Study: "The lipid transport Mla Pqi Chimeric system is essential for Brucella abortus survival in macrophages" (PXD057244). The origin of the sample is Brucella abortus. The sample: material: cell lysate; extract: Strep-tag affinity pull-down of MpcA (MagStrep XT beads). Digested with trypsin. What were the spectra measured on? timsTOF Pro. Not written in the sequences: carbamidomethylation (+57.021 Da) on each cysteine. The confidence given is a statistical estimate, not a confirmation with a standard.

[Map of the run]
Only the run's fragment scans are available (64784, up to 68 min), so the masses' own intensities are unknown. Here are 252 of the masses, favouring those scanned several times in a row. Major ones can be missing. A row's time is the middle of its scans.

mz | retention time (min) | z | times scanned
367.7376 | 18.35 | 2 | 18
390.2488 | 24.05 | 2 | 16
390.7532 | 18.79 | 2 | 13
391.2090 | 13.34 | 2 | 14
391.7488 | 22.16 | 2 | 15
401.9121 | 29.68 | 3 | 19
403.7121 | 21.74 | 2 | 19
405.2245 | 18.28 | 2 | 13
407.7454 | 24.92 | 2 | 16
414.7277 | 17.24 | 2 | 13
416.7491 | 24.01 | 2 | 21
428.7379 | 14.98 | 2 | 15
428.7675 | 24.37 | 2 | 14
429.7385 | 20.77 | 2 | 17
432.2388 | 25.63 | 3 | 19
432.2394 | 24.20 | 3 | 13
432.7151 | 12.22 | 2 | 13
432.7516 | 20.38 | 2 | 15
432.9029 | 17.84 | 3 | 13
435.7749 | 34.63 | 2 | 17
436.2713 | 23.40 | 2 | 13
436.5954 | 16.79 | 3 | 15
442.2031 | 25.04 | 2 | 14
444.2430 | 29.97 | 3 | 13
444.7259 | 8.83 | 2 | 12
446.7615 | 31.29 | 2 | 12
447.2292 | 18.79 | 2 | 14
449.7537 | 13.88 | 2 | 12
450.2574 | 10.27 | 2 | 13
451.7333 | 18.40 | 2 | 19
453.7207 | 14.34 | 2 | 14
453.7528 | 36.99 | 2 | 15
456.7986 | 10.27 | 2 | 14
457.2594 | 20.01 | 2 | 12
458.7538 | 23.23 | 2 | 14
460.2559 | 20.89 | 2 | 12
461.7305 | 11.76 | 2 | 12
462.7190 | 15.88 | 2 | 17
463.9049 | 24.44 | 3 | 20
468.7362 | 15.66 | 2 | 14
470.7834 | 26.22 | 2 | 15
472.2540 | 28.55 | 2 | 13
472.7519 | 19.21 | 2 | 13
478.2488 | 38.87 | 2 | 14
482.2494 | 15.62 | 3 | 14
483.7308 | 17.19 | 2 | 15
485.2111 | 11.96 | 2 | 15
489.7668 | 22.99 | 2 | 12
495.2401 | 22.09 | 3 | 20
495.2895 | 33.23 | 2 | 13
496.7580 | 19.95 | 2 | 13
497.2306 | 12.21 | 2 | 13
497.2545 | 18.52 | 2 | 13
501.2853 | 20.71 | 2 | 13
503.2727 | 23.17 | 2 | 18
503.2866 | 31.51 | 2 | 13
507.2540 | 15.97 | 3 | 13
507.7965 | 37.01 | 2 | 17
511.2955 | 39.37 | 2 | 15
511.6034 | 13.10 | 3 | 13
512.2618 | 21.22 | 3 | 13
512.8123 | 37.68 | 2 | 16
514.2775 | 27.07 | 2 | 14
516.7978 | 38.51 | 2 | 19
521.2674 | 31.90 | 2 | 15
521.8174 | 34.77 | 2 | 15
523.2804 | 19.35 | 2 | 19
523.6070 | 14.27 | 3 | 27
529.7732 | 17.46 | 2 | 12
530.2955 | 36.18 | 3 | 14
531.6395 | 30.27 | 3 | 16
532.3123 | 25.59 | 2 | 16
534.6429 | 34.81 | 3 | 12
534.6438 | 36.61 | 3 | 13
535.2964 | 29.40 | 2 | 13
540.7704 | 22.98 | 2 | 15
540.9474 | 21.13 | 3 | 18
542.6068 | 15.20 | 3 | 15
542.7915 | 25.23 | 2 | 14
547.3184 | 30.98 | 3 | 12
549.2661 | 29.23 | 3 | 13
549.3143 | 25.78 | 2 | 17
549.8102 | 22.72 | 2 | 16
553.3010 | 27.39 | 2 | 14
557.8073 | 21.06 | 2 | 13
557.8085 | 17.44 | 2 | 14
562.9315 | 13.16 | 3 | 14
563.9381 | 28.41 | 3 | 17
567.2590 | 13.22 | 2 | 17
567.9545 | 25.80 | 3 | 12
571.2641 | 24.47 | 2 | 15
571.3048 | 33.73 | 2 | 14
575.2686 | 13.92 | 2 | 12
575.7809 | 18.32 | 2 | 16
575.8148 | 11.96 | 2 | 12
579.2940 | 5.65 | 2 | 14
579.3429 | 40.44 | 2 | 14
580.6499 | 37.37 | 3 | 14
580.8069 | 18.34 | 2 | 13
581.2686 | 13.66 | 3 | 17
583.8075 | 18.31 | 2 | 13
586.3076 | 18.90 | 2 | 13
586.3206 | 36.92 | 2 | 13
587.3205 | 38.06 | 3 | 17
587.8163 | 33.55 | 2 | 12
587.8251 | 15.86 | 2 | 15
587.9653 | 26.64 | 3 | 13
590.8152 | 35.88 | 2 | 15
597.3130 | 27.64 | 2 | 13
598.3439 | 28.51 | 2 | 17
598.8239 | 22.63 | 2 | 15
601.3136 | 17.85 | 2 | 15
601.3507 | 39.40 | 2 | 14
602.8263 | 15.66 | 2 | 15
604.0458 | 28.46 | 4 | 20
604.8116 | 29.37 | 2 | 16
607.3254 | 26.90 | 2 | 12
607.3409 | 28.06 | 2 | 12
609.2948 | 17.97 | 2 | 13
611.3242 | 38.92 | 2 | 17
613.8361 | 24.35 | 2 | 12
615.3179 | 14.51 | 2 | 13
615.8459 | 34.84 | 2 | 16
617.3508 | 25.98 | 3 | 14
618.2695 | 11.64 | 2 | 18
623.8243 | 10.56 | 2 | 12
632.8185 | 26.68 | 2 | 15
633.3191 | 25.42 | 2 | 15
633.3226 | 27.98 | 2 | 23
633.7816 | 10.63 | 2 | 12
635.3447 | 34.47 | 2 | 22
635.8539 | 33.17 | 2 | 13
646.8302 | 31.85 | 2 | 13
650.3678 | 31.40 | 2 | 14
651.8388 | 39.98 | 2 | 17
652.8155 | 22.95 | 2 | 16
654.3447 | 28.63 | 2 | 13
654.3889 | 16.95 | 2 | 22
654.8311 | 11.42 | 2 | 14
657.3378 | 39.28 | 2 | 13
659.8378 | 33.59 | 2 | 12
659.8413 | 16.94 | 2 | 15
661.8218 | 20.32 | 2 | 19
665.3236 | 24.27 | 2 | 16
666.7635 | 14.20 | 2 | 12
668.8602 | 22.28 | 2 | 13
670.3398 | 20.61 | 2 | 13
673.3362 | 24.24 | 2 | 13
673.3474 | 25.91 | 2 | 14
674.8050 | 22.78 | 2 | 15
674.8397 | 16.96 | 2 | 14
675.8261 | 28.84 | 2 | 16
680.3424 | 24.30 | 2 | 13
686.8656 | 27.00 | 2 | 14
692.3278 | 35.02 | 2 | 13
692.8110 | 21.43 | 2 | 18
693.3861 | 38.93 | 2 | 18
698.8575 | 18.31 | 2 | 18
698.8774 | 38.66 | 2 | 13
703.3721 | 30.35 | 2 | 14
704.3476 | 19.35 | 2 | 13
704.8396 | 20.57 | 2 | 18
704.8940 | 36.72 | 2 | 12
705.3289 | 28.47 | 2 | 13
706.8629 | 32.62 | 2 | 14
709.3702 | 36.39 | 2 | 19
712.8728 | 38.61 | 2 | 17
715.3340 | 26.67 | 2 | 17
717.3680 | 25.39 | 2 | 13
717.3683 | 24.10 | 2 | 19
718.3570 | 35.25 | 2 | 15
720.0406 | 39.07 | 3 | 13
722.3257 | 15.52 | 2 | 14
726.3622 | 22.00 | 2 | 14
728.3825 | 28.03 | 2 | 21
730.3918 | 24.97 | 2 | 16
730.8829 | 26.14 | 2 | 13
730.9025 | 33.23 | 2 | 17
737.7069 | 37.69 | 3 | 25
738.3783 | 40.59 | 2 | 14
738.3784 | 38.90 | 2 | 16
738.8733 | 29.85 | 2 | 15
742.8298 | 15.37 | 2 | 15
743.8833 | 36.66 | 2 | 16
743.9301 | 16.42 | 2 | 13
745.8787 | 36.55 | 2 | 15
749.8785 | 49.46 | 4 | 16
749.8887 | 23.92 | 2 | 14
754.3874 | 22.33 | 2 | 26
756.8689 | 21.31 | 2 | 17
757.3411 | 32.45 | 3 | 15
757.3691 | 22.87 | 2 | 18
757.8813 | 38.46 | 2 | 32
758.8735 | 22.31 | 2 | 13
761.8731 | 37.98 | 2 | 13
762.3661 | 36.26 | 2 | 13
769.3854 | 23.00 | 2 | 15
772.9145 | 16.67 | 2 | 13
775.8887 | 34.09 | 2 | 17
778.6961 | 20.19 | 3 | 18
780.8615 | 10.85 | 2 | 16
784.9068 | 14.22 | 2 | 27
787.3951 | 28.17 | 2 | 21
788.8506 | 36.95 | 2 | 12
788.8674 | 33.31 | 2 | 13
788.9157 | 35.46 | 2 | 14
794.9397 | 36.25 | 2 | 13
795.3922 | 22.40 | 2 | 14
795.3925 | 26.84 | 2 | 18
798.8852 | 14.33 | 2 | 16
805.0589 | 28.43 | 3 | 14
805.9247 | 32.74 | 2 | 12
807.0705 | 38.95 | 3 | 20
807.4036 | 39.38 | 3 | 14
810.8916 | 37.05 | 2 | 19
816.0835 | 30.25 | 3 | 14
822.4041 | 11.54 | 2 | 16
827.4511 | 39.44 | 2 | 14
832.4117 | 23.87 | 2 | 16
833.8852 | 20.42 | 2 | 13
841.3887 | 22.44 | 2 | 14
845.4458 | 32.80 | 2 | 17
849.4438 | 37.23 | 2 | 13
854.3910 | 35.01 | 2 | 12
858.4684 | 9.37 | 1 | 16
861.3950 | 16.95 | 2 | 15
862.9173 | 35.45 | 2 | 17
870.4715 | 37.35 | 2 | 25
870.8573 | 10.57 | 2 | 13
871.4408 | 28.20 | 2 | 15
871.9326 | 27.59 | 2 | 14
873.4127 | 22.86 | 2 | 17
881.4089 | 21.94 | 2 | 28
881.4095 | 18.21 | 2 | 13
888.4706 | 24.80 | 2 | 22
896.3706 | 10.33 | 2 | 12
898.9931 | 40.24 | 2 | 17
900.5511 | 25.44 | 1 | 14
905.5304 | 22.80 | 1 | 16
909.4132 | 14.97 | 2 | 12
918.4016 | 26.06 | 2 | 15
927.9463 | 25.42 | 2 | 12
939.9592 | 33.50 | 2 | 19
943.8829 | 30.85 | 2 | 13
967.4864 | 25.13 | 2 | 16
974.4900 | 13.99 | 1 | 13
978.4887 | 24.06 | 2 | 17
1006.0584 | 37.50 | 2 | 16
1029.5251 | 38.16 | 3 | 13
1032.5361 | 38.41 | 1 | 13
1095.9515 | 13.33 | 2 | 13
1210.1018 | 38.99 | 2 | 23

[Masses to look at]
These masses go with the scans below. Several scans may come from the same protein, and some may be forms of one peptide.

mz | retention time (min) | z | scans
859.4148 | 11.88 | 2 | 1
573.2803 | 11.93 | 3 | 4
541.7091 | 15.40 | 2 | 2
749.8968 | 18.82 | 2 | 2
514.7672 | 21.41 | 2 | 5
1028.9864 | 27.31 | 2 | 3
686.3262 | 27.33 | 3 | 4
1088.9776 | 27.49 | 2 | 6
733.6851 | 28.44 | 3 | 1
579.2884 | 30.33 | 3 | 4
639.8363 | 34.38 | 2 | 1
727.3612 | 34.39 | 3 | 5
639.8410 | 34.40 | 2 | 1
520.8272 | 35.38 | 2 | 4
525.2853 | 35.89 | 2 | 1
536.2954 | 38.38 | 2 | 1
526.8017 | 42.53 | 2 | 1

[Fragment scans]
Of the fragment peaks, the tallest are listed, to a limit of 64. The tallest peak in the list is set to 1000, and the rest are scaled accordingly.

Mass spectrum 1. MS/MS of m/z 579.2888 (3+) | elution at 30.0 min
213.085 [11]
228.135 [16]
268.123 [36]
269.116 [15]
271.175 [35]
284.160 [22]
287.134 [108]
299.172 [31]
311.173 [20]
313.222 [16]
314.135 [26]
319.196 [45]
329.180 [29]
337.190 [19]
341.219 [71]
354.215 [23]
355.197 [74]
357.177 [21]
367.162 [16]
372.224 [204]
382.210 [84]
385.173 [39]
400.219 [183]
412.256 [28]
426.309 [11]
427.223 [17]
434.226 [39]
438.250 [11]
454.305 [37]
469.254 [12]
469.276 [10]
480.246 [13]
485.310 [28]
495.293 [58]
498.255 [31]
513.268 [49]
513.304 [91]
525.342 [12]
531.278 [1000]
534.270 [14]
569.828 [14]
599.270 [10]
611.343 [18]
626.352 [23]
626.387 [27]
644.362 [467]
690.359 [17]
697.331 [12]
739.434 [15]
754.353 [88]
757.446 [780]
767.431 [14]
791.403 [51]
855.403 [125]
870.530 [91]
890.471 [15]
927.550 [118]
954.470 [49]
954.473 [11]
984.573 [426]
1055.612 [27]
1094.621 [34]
Fragment ions: no ion series assigned
What it could be: not identified

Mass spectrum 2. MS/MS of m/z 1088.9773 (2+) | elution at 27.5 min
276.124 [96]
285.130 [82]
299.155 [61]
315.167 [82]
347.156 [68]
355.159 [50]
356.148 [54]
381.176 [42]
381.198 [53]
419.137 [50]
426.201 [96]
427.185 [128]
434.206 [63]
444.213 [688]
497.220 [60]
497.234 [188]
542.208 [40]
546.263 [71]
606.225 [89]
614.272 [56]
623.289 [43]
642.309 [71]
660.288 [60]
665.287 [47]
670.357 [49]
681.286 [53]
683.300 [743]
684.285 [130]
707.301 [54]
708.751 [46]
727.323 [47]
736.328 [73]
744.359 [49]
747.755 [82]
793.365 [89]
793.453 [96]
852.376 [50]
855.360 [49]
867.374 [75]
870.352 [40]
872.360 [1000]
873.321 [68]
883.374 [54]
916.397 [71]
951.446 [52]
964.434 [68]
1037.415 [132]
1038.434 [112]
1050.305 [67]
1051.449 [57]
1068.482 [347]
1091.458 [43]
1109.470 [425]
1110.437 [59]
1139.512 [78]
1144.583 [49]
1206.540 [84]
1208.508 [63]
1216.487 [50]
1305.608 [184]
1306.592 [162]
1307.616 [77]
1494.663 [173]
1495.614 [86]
Fragment ions: 276.124 [y2 +QE], 347.156 [y3 +A], 444.213 [y4 +P], 660.288 [y6 +DT], 872.360 [y8 +PD], 1068.482 [y10 +PV], 1139.512 [y11 +A], 1494.663 [y14 +PEE], 355.159 [b4], 426.201 [b5 +A], 497.234 [b6 +A], 683.300 [b8 +GE], 1038.434 [b11 +PEE], 1109.470 [b12 +A], 1206.540 [b13 +P], 1305.608 [b14 +V], 427.185 [y4-NH3], 1051.449 [y10-NH3], 665.287 [b8-H2O], 1091.458 [b12-H2O], 356.148 [int. EPE]
What it could be:
1. ADAPAAGEPEEAPVPDDTPAQE: 0.99
Source protein: Colicin V production protein, hypothetical (BruAb1_0470, Q57ER9)

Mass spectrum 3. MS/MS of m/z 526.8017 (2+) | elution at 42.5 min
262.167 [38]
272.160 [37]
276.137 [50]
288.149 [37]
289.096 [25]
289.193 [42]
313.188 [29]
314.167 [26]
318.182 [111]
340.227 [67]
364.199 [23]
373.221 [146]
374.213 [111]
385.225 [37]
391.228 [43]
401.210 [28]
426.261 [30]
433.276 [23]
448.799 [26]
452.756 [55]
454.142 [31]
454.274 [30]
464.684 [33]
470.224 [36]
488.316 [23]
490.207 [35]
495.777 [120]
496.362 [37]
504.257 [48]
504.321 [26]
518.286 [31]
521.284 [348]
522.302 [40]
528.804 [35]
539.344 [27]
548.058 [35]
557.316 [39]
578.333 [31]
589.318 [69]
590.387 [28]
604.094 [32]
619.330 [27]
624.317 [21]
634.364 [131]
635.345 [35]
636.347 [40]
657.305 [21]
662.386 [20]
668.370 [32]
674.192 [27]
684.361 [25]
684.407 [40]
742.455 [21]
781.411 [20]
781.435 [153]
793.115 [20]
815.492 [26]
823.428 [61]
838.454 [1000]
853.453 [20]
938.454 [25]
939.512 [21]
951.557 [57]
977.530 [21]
Fragment ions: 374.213 [y4], 521.284 [y5 +F], 634.364 [y6 +L], 781.435 [y7 +F], 391.228 [y7 2+], 838.454 [y8 +G], 951.557 [y9 +L], 272.160 [b3 +TLG], 504.257 [y5-NH3], 401.210 [b4-H2O], 518.286 [prec-NH3 2+], 318.182 [int. LGF]
What it could be:
1. TLGFLFGAAR: 0.99
Source protein: Colicin V production protein, hypothetical (BruAb1_0470, Q57ER9)

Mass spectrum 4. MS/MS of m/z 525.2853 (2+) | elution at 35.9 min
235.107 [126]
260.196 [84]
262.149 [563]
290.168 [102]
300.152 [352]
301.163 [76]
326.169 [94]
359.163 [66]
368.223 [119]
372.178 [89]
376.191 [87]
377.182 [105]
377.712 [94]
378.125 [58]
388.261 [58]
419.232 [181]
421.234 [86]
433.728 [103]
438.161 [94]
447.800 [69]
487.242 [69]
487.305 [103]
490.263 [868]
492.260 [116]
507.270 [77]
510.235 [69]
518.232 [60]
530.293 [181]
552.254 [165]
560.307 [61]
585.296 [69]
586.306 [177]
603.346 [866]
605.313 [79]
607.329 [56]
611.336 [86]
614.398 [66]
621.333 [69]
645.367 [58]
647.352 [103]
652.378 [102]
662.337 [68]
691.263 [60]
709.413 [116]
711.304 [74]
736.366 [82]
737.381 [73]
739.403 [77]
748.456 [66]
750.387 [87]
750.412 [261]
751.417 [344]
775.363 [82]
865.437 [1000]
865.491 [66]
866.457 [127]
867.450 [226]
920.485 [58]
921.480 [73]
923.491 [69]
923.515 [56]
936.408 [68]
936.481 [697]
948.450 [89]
Fragment ions: 262.149 [y2 +SR], 377.182 [y3 +D], 490.263 [y4 +I], 603.346 [y5 +I], 750.412 [y6 +F], 865.437 [y7 +D], 936.481 [y8 +A], 300.152 [b3 +IAD], 560.307 [b5 +FI], 359.163 [y3-H2O]
What it could be:
1. IADFIIDSR: 0.99
Source protein: Colicin V production protein, hypothetical (BruAb1_0470, Q57ER9)

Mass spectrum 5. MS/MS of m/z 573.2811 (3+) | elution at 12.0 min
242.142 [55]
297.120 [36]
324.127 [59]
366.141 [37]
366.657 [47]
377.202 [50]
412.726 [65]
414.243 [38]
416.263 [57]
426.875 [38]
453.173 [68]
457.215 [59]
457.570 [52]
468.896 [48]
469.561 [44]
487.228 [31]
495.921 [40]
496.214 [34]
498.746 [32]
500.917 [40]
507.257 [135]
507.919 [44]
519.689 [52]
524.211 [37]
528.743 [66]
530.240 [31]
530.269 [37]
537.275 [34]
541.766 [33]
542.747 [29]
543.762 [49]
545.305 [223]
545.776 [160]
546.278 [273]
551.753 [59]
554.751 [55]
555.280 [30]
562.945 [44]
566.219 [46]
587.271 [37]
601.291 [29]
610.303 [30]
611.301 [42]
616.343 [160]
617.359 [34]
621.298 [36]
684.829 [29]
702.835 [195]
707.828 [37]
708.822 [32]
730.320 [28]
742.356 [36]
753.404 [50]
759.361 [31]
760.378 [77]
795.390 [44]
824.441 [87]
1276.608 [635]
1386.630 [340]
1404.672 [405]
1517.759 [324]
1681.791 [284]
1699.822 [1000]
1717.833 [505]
Fragment ions: 416.263 [y4], 545.305 [y5 +E], 616.343 [y6 +A], 753.404 [y7 +H], 377.202 [y7 2+], 824.441 [y8 +A], 412.726 [y8 2+], 545.776 [y10 2+ +HE], 610.303 [y11 2+ +E], 1276.608 [y12 +G], 1404.672 [y13 +Q], 702.835 [y13 2+], 468.896 [y13 3+], 1517.759 [y14 +L], 530.269 [y15 3+ +A], 551.753 [b10 2+], 587.271 [b11 2+ +A], 601.291 [y11-H2O 2+], 542.747 [b10-H2O 2+], 1717.833 [prec], 453.173 [int. GEHE]
What it could be:
1. EALQGEHEAHAEAVAR: 0.99
Source protein: 3,4-dihydroxy-2-butanone 4-phosphate synthase (ribB, Q2YMF7)

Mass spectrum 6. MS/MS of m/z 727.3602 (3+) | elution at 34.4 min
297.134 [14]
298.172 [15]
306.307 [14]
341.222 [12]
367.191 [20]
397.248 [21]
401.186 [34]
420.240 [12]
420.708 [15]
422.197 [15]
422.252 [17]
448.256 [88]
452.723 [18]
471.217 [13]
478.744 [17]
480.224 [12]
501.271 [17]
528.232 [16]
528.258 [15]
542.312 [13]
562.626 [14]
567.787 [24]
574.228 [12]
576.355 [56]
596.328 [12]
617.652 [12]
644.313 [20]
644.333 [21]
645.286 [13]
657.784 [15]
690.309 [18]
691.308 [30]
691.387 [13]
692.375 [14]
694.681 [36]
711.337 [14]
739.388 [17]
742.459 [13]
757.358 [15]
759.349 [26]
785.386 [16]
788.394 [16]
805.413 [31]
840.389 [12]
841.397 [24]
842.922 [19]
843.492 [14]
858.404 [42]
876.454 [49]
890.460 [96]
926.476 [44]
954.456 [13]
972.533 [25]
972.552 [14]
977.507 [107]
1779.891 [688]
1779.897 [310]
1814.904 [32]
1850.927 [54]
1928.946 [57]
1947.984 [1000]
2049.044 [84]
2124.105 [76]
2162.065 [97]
Fragment ions: 448.256 [y4], 576.355 [y5 +K], 691.387 [y6 +D], 805.413 [y7 +N], 876.454 [y8 +A], 977.507 [y9 +T], 596.328 [y11 2+ +TI], 1779.891 [y16], 890.460 [y16 2+], 1850.927 [y17 +A], 617.652 [y17 3+], 1947.984 [y18 +P], 2049.044 [y19 +T], 401.186 [b4], 788.394 [y7-NH3], 480.224 [b5-H2O], 858.404 [b16-NH3 2+], 690.309 [int. PTNEFT]
What it could be:
1. MTPAPTNEFTITANDKPGFK: 0.99
Source protein: Lipoprotein (BruAb1_1895, Q57AX9)

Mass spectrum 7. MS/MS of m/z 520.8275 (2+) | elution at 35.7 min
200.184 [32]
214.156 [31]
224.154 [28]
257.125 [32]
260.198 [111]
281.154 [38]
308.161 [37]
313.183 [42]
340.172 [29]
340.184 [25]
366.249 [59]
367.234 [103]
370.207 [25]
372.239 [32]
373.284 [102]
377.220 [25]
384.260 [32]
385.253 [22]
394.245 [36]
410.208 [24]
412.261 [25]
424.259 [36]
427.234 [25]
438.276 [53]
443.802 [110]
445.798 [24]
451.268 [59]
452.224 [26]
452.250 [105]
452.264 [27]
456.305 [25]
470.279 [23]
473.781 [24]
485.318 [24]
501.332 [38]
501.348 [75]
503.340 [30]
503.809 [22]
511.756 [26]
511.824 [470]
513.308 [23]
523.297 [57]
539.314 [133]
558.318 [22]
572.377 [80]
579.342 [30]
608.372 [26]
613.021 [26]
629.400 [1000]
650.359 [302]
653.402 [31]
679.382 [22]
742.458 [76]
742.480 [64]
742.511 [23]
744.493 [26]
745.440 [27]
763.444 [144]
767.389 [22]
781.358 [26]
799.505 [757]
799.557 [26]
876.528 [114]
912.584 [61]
Fragment ions: 260.198 [y2 +LK], 373.284 [y3 +I], 501.332 [y4 +Q], 572.377 [y5 +A], 629.400 [y6 +G], 742.480 [y7 +L], 799.505 [y8 +G], 912.584 [y9 +I], 412.261 [b4], 394.245 [b4-H2O], 451.268 [b5-H2O], 452.250 [b5-NH3], 523.297 [b6-NH3], 650.359 [b7-H2O], 763.444 [b8-H2O], 876.528 [b9-H2O], 214.156 [a2], 384.260 [a4], 511.824 [prec-H2O 2+], 257.125 [int. GAQ], 370.207 [int. LGAQ]
What it could be:
1. QIGLGAQILK: 0.99
Source protein: 3,4-dihydroxy-2-butanone 4-phosphate synthase (ribB, Q2YMF7)

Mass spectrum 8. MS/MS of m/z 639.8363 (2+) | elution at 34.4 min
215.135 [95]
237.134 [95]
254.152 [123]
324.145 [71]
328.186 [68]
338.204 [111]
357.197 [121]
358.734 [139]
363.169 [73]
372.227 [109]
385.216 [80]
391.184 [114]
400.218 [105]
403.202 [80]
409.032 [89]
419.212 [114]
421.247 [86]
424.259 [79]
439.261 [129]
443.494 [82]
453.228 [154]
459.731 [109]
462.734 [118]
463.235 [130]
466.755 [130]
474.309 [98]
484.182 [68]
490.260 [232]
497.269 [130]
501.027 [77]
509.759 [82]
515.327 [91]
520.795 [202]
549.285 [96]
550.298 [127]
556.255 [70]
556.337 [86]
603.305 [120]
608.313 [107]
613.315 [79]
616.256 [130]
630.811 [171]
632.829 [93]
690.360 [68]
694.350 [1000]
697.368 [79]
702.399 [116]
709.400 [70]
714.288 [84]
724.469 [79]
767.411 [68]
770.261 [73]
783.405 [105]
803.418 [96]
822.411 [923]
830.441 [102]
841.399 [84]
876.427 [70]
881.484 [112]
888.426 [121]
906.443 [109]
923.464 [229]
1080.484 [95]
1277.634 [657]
Fragment ions: 490.260 [y4], 694.350 [y6 +GF], 822.411 [y7 +Q], 923.464 [y8 +T], 403.202 [y7-NH3 2+], 906.443 [y8-NH3], 453.228 [y8-H2O 2+], 338.204 [b3-H2O], 439.261 [b4-H2O], 215.135 [a2], 400.218 [int. LTQG]
What it could be:
1. ELLTQGFVESR: 0.90
Source protein: Transcriptional regulator, GntR family (BruAb2_0320, Q579D2)

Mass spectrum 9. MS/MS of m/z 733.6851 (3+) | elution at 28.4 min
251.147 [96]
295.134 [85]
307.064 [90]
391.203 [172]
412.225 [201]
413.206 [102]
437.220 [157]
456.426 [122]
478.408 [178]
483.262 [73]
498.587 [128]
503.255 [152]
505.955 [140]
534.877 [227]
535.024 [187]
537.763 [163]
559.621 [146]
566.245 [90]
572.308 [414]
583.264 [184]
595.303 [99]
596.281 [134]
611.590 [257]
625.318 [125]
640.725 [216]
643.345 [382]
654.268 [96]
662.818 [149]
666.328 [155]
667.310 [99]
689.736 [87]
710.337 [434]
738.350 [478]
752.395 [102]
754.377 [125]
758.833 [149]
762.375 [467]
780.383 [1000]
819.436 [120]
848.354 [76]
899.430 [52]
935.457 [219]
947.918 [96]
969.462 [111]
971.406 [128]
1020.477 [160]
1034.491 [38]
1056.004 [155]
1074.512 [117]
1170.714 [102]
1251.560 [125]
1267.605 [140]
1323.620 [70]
Fragment ions: 572.308 [y6], 643.345 [y7 +A], 935.457 [y9 +YE], 1251.560 [y12 +GCV], 710.337 [y14 2+ +PA], 251.147 [b2 +LH], 437.220 [b4 +AD], 667.310 [b6 +ET], 780.383 [b7 +I], 503.255 [b10 2+ +PAG], 583.264 [b11 2+ +C], 625.318 [y7-H2O], 754.377 [y8-H2O], 1034.491 [y20-H2O 2+], 762.375 [b7-H2O], 752.395 [a7], 412.225 [int. PADK], 483.262 [int. PADKA]
What it could be:
1. LHADETIPAGCVYEAPADKAA: 0.99
Source protein: Zinc finger CHCC-type domain-containing protein (BruAb1_0764, Q57E02)

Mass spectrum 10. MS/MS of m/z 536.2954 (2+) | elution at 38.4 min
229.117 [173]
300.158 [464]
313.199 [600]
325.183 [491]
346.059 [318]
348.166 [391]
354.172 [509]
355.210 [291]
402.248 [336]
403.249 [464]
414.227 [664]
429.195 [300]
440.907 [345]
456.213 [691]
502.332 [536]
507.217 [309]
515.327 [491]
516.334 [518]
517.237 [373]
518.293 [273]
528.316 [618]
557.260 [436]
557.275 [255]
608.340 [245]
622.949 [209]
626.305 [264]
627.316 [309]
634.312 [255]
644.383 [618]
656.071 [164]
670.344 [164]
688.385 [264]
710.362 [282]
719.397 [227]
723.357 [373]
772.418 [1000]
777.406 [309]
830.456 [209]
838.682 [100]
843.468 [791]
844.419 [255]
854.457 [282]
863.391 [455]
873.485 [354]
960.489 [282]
Fragment ions: 402.248 [y4], 515.327 [y5 +L], 772.418 [y7 +EQ], 843.468 [y8 +A], 229.117 [b2 +DL], 300.158 [b3 +A], 429.195 [b4 +E], 557.260 [b5 +Q], 670.344 [b6 +L]
What it could be:
1. DLAEQLGIGR: 0.99
Source protein: Transcriptional regulator, GntR family (BruAb2_0320, Q579D2)

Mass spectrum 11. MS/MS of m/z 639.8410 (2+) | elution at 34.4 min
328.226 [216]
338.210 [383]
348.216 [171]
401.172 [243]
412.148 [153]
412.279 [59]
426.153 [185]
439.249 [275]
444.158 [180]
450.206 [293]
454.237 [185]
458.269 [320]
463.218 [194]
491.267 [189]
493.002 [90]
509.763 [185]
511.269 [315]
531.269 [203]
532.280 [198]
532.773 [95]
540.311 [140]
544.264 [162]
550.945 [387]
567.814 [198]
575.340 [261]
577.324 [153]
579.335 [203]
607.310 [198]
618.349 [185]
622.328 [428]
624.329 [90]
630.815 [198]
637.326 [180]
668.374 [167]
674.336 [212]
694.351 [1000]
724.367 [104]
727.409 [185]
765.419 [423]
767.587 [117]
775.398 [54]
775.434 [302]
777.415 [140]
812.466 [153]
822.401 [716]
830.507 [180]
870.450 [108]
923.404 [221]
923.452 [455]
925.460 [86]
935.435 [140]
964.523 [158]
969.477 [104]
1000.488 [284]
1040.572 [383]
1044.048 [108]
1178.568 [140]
The same precursor as scan 8 and at about the same time. Recurring here: that scan's y6, y7 and y8.
Fragment ions: 637.326 [y5], 694.351 [y6 +G], 822.401 [y7 +Q], 923.452 [y8 +T], 509.763 [y9-H2O 2+], 338.210 [b3-H2O], 439.249 [b4-H2O], 624.329 [b6-H2O], 1000.488 [b9-NH3], 328.226 [a3], 463.218 [int. FVES]
What it could be:
1. ELLTQGFVESR: 0.90
Source protein: Transcriptional regulator, GntR family (BruAb2_0320, Q579D2)

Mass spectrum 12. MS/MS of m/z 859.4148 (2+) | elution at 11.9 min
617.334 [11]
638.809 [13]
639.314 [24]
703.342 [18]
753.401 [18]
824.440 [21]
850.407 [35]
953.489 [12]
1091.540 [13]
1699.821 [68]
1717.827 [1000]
Fragment ions: 753.401 [y7], 824.440 [y8 +A], 953.489 [y9 +E], 638.809 [y12 2+ +GEH], 850.407 [prec-H2O 2+], 1717.827 [prec]
What it could be:
1. EALQGEHEAHAEAVAR: 0.90
Source protein: 3,4-dihydroxy-2-butanone 4-phosphate synthase (ribB, Q2YMF7)

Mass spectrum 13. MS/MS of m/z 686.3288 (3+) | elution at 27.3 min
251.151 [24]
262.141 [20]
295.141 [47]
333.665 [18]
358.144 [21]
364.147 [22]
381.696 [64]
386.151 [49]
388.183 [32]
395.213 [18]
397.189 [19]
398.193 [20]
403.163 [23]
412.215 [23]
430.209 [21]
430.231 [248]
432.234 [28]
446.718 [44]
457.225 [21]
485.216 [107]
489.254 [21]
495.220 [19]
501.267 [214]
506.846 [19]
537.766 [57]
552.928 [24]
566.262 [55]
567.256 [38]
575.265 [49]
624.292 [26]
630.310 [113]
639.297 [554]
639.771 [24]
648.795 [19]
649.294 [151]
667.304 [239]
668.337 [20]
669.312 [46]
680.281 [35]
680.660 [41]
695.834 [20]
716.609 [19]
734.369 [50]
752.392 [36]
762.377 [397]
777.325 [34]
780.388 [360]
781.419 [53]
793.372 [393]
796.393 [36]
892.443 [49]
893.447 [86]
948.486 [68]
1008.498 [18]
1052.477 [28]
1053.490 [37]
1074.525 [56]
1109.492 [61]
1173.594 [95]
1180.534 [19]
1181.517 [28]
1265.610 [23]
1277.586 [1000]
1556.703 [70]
Relative to scan 9, the neutral mass is about 142.07 Da lighter. Recurring here: that scan's b2, b6 and b7. Moved by the same mass, divided by the ion's charge: that scan's y6 to 430.231 (y4 here), y7 to 501.267 (y5 here), y9 to 793.372 (y7 here), y12 to 1109.492 (y10 here), y14 2+ to 639.297 (y12 2+ here).
Fragment ions: 262.141 [y2 +DK], 430.231 [y4 +PA], 501.267 [y5 +A], 630.310 [y6 +E], 793.372 [y7 +Y], 397.189 [y7 2+], 892.443 [y8 +V], 446.718 [y8 2+], 1052.477 [y9 +C], 1109.492 [y10 +G], 1180.534 [y11 +A], 1277.586 [y12 +P], 639.297 [y12 2+], 695.834 [y13 2+ +I], 251.151 [b2 +LH], 566.262 [b5 +ADE], 667.304 [b6 +T], 780.388 [b7 +I], 948.486 [b9 +PA], 1556.703 [b14], 412.215 [y4-H2O], 388.183 [y7-H2O 2+], 649.294 [b6-H2O], 762.377 [b7-H2O], 381.696 [b7-H2O 2+], 752.392 [a7], 680.660 [prec-NH3 3+], 386.151 [int. PAGC], 485.216 [int. PAGCV]
What it could be:
1. LHADETIPAGCVYEAPADK: 0.99
Source protein: Zinc finger CHCC-type domain-containing protein (BruAb1_0764, Q57E02)

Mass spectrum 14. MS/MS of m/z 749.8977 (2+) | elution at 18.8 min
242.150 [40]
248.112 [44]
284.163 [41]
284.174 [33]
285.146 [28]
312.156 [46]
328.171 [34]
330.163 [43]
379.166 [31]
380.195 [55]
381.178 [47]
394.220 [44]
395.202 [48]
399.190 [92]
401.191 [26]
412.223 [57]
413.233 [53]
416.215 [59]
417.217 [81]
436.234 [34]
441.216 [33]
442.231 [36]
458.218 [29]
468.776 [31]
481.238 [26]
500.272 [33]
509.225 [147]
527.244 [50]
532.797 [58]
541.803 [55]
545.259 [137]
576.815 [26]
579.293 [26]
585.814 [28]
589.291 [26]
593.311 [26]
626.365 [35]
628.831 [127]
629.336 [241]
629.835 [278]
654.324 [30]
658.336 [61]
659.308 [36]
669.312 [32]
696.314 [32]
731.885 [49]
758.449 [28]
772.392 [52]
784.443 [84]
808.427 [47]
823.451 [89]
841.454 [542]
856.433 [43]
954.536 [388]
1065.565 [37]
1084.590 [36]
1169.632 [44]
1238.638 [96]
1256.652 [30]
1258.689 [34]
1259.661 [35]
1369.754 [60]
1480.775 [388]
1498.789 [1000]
Fragment ions: 284.174 [y2 +HK], 412.223 [y3 +Q], 626.365 [y5 +TI], 784.443 [y7 +GT], 841.454 [y8 +G], 954.536 [y9 +L], 541.803 [y10 2+ +Q], 1169.632 [y11 +S], 1256.652 [y12 +S], 628.831 [y12 2+], 1369.754 [y13 +I], 330.163 [b3 +EIS], 545.259 [b5 +SQ], 658.336 [b6 +L], 772.392 [b8 +GG], 394.220 [y3-H2O], 395.202 [y3-NH3], 823.451 [y8-H2O], 468.776 [y9-H2O 2+], 1065.565 [y10-NH3], 532.797 [y10-H2O 2+], 576.815 [y11-NH3 2+], 1238.638 [y12-H2O], 312.156 [b3-H2O], 399.190 [b4-H2O], 527.244 [b5-H2O], 1498.789 [prec], 242.150 [int. QL], 416.215 [int. ISSQ]
What it could be:
1. EISSQLGGTTIQHK: 0.99
Source protein: Glycosyl transferase, family 25 (BruAb1_0347, Q57F37)

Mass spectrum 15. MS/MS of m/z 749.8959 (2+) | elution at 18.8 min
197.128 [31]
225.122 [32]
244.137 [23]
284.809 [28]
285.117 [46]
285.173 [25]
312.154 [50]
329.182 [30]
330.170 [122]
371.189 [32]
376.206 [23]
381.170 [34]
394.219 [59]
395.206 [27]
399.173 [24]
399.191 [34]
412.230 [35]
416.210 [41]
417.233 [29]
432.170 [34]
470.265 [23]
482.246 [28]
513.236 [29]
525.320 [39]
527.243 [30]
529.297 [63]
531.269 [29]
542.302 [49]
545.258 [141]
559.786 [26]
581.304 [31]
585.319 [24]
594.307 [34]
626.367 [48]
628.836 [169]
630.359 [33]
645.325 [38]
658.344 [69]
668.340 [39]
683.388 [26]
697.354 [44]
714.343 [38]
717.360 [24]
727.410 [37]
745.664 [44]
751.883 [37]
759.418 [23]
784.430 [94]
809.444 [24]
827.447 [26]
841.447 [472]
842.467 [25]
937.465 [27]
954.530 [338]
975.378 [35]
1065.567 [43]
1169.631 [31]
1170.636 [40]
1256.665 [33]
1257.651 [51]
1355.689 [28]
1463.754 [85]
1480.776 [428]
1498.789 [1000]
Same precursor as scan 14 and at about the same time. The peaks in common include that scan's y3, y5, y7, y8, y9, y11, y12 and y12 2+.
Fragment ions: 412.230 [y3 +QHK], 525.320 [y4 +I], 626.367 [y5 +T], 727.410 [y6 +T], 784.430 [y7 +G], 841.447 [y8 +G], 954.530 [y9 +L], 1169.631 [y11 +SQ], 585.319 [y11 2+], 1256.665 [y12 +S], 628.836 [y12 2+], 330.170 [b3 +EIS], 545.258 [b5 +SQ], 658.344 [b6 +L], 394.219 [y3-H2O], 395.206 [y3-NH3], 1065.567 [y10-NH3], 225.122 [b2-H2O], 312.154 [b3-H2O], 399.191 [b4-H2O], 527.243 [b5-H2O], 697.354 [b7-H2O], 668.340 [b13-NH3 2+], 1498.789 [prec], 329.182 [int. SQL], 1170.636 [y11 M+1]
What it could be:
1. EISSQLGGTTIQHK: 0.99
Source protein: Glycosyl transferase, family 25 (BruAb1_0347, Q57F37)

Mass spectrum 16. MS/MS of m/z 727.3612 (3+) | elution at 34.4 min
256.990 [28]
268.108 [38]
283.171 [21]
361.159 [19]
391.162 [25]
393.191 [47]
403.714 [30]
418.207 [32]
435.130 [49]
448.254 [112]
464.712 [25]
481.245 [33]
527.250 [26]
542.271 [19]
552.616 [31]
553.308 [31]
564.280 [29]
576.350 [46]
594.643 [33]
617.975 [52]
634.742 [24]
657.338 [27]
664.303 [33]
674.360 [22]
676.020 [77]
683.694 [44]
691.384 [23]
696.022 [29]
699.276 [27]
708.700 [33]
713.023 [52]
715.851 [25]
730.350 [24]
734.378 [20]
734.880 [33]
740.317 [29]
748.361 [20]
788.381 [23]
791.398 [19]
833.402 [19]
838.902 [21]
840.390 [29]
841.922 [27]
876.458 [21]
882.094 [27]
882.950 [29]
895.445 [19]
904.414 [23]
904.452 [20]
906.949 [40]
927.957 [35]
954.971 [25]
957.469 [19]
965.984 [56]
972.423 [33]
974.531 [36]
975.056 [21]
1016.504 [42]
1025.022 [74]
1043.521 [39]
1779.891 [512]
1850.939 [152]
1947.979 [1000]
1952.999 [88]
The same precursor as scan 6 and at about the same time. The peaks in common include scan 6's y4, y5, y6, y8, y16, y17 and y18.
Fragment ions: 448.254 [y4], 576.350 [y5 +K], 691.384 [y6 +D], 876.458 [y8 +AN], 734.378 [y13 2+], 791.398 [y14 2+ +N], 841.922 [y15 2+ +T], 1779.891 [y16 +P], 1850.939 [y17 +A], 1947.979 [y18 +P], 1025.022 [y19 2+ +T], 833.402 [y15-NH3 2+], 965.984 [y18-NH3 2+], 1016.504 [y19-NH3 2+], 391.162 [int. NEF], 734.880 [y13 2+ M+1]
What it could be:
1. MTPAPTNEFTITANDKPGFK: 0.99
Source protein: Lipoprotein (BruAb1_1895, Q57AX9)

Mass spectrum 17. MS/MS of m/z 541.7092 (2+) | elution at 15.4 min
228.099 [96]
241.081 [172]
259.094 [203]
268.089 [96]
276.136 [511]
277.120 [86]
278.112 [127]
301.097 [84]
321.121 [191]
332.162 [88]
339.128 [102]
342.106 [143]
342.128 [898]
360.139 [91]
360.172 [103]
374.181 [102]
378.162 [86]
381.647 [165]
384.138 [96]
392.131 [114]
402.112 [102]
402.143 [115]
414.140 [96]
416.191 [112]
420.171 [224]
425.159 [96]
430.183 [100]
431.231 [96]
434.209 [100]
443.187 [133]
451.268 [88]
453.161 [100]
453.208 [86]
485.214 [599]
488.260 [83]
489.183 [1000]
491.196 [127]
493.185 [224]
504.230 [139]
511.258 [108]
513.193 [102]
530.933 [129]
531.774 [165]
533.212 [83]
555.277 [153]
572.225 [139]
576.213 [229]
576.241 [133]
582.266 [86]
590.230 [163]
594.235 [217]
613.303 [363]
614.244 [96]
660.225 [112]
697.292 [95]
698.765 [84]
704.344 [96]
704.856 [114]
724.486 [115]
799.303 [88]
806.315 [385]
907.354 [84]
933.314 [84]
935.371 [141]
Fragment ions: 392.131 [y3 +DEE], 489.183 [y4 +P], 590.230 [y5 +T], 276.136 [b2 +FQ], 493.185 [b4 +GC], 594.235 [b5 +T], 806.315 [b7 +PD], 259.094 [y2-H2O], 572.225 [y5-H2O], 342.128 [int. PDE]
What it could be:
1. FQGCTPDEE: 0.99
Source protein: Lipoprotein (BruAb1_1895, Q57AX9)

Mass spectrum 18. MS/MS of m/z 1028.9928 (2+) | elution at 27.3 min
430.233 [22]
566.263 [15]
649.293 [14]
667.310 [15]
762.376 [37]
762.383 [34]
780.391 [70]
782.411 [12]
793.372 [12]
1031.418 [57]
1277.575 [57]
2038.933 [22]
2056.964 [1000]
The same neutral mass as scan 13, in a different charge state and at about the same time. Shared peaks include scan 13's b5, b6, b7, y4, y7 and y12.
Fragment ions: 430.233 [y4], 793.372 [y7 +YEA], 1277.575 [y12], 566.263 [b5], 667.310 [b6 +T], 780.391 [b7 +I], 649.293 [b6-H2O], 762.376 [b7-H2O], 2056.964 [prec]
What it could be:
1. LHADETIPAGCVYEAPADK: 0.90
Source protein: Zinc finger CHCC-type domain-containing protein (BruAb1_0764, Q57E02)

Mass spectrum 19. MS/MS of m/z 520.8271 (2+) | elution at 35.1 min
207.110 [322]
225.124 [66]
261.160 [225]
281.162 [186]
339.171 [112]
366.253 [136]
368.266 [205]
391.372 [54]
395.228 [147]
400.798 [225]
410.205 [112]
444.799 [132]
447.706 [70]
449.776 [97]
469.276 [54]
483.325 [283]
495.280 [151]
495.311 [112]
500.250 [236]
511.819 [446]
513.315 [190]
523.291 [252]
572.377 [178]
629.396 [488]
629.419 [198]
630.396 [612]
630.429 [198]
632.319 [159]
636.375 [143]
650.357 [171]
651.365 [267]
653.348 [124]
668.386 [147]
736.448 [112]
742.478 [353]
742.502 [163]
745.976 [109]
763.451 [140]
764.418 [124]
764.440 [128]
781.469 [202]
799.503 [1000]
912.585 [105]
Same precursor as scan 7. The peaks in common include scan 7's y5, y6, y7, y8 and y9.
Fragment ions: 572.377 [y5], 629.396 [y6 +G], 742.478 [y7 +L], 799.503 [y8 +G], 912.585 [y9 +I], 469.276 [b5], 483.325 [y4-H2O], 225.124 [b2-NH3], 281.162 [b3-H2O], 395.228 [b4-NH3], 523.291 [b6-NH3], 650.357 [b7-H2O], 763.451 [b8-H2O], 764.440 [b8-NH3], 511.819 [prec-H2O 2+]
What it could be:
1. QIGLGAQILK: 0.99
Source protein: 3,4-dihydroxy-2-butanone 4-phosphate synthase (ribB, Q2YMF7)

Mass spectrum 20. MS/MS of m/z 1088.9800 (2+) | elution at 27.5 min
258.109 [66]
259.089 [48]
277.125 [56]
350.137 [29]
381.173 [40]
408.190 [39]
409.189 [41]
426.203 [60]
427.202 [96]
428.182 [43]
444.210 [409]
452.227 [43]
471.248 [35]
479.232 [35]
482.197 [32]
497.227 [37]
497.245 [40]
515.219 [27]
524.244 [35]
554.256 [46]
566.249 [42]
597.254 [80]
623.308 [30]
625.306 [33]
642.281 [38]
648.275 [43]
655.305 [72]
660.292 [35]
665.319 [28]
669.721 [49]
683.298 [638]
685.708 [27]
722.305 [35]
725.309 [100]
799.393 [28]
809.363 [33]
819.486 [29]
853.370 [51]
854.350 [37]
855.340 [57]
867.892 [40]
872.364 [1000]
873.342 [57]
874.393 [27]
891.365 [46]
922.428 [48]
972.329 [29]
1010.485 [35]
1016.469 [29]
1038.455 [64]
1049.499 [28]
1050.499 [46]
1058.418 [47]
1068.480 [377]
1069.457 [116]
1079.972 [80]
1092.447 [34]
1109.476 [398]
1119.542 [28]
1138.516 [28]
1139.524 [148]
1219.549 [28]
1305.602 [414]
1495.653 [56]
Same precursor as scan 2 and at about the same time. Shared peaks include scan 2's b11, b12, b14, y4, y6, y8, y10 and y11.
Fragment ions: 444.210 [y4], 660.292 [y6 +DT], 872.364 [y8 +PD], 1068.480 [y10 +PV], 1139.524 [y11 +A], 258.109 [b3 +ADA], 426.203 [b5 +PA], 497.227 [b6 +A], 554.256 [b7 +G], 683.298 [b8 +E], 1038.455 [b11 +PEE], 1109.476 [b12 +A], 1305.602 [b14 +PV], 259.089 [y2-NH3], 642.281 [y6-H2O], 854.350 [y8-H2O], 855.340 [y8-NH3], 408.190 [b5-H2O], 479.232 [b6-H2O], 655.305 [a8], 1079.972 [prec-H2O 2+], 597.254 [int. PDDTPA], 623.308 [int. PEEAPV]
What it could be:
1. ADAPAAGEPEEAPVPDDTPAQE: 0.90
Source protein: Colicin V production protein, hypothetical (BruAb1_0470, Q57ER9)

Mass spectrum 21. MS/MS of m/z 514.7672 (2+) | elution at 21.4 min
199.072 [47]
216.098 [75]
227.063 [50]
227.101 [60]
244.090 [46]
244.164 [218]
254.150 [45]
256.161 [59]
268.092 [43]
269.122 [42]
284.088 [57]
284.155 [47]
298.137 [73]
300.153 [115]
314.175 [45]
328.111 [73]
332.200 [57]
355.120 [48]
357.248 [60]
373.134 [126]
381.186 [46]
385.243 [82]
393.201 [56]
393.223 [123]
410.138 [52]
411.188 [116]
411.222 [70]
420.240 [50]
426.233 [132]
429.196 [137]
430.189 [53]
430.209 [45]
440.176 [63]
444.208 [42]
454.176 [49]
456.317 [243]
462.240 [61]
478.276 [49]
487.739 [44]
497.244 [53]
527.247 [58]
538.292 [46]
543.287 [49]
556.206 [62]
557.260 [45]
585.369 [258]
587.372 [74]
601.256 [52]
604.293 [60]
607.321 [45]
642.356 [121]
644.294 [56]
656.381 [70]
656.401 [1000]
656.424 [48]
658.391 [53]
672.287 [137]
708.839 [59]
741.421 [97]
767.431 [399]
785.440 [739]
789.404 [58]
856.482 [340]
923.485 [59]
Fragment ions: 244.164 [y2 +PK], 357.248 [y3 +L], 456.317 [y4 +V], 585.369 [y5 +E], 656.401 [y6 +A], 785.440 [y7 +E], 393.223 [y7 2+], 856.482 [y8 +A], 244.090 [b3 +DGA], 373.134 [b4 +E], 672.287 [b7 +AEV], 767.431 [y7-H2O], 355.120 [b4-H2O], 216.098 [a3], 300.153 [int. AEV], 429.196 [int. EAEV]
What it could be:
1. DGAEAEVLPK: 0.99
Source protein: Lipoprotein (BruAb1_1895, Q57AX9)

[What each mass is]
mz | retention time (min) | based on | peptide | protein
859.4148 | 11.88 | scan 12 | EALQGEHEAHAEAVAR | ribB
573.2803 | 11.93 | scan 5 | EALQGEHEAHAEAVAR | ribB
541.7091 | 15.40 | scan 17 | FQGCTPDEE | Lipoprotein (Q57AX9)
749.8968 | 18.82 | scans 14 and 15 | EISSQLGGTTIQHK | Glycosyl transferase, family 25 (Q57F37)
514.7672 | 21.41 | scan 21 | DGAEAEVLPK | Lipoprotein (Q57AX9)
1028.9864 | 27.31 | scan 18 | LHADETIPAGCVYEAPADK | Zinc finger CHCC-type domain-containing protein (Q57E02)
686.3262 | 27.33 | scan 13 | LHADETIPAGCVYEAPADK | Zinc finger CHCC-type domain-containing protein (Q57E02)
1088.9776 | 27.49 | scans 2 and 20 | ADAPAAGEPEEAPVPDDTPAQE | Colicin V production protein, hypothetical (Q57ER9)
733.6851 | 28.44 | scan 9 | LHADETIPAGCVYEAPADKAA | Zinc finger CHCC-type domain-containing protein (Q57E02)
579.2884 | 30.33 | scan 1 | unlabelled | -
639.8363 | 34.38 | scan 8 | ELLTQGFVESR | Transcriptional regulator, GntR family (Q579D2)
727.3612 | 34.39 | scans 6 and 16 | MTPAPTNEFTITANDKPGFK | Lipoprotein (Q57AX9)
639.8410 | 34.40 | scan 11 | ELLTQGFVESR | Transcriptional regulator, GntR family (Q579D2)
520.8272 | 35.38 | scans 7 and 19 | QIGLGAQILK | ribB
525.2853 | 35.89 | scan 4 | IADFIIDSR | Colicin V production protein, hypothetical (Q57ER9)
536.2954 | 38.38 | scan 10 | DLAEQLGIGR | Transcriptional regulator, GntR family (Q579D2)
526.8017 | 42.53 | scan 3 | TLGFLFGAAR | Colicin V production protein, hypothetical (Q57ER9)

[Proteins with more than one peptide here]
- Scans 2, 3, 4 and 20: 3 peptides of Colicin V production protein, hypothetical (BruAb1_0470, Q57ER9). These scans cover residues 87-95, 102-111 and 171-192 of its 192 residues.
- Scans 5, 7, 12 and 19: 2 peptides of 3,4-dihydroxy-2-butanone 4-phosphate synthase (ribB, Q2YMF7). These scans cover residues 308-323 and 329-338 of its 371 residues.
- Scans 6, 16, 17 and 21: 3 peptides of Lipoprotein (BruAb1_1895, Q57AX9). These scans cover residues 57-76, 124-133 and 172-180 of its 180 residues.
- Scans 8, 10 and 11: 2 peptides of Transcriptional regulator, GntR family (BruAb2_0320, Q579D2). These scans cover residues 38-47 and 56-66 of its 241 residues.
- Scans 9, 13 and 18: 2 peptides of Zinc finger CHCC-type domain-containing protein (BruAb1_0764, Q57E02). These scans cover residues 64-84 of its 84 residues.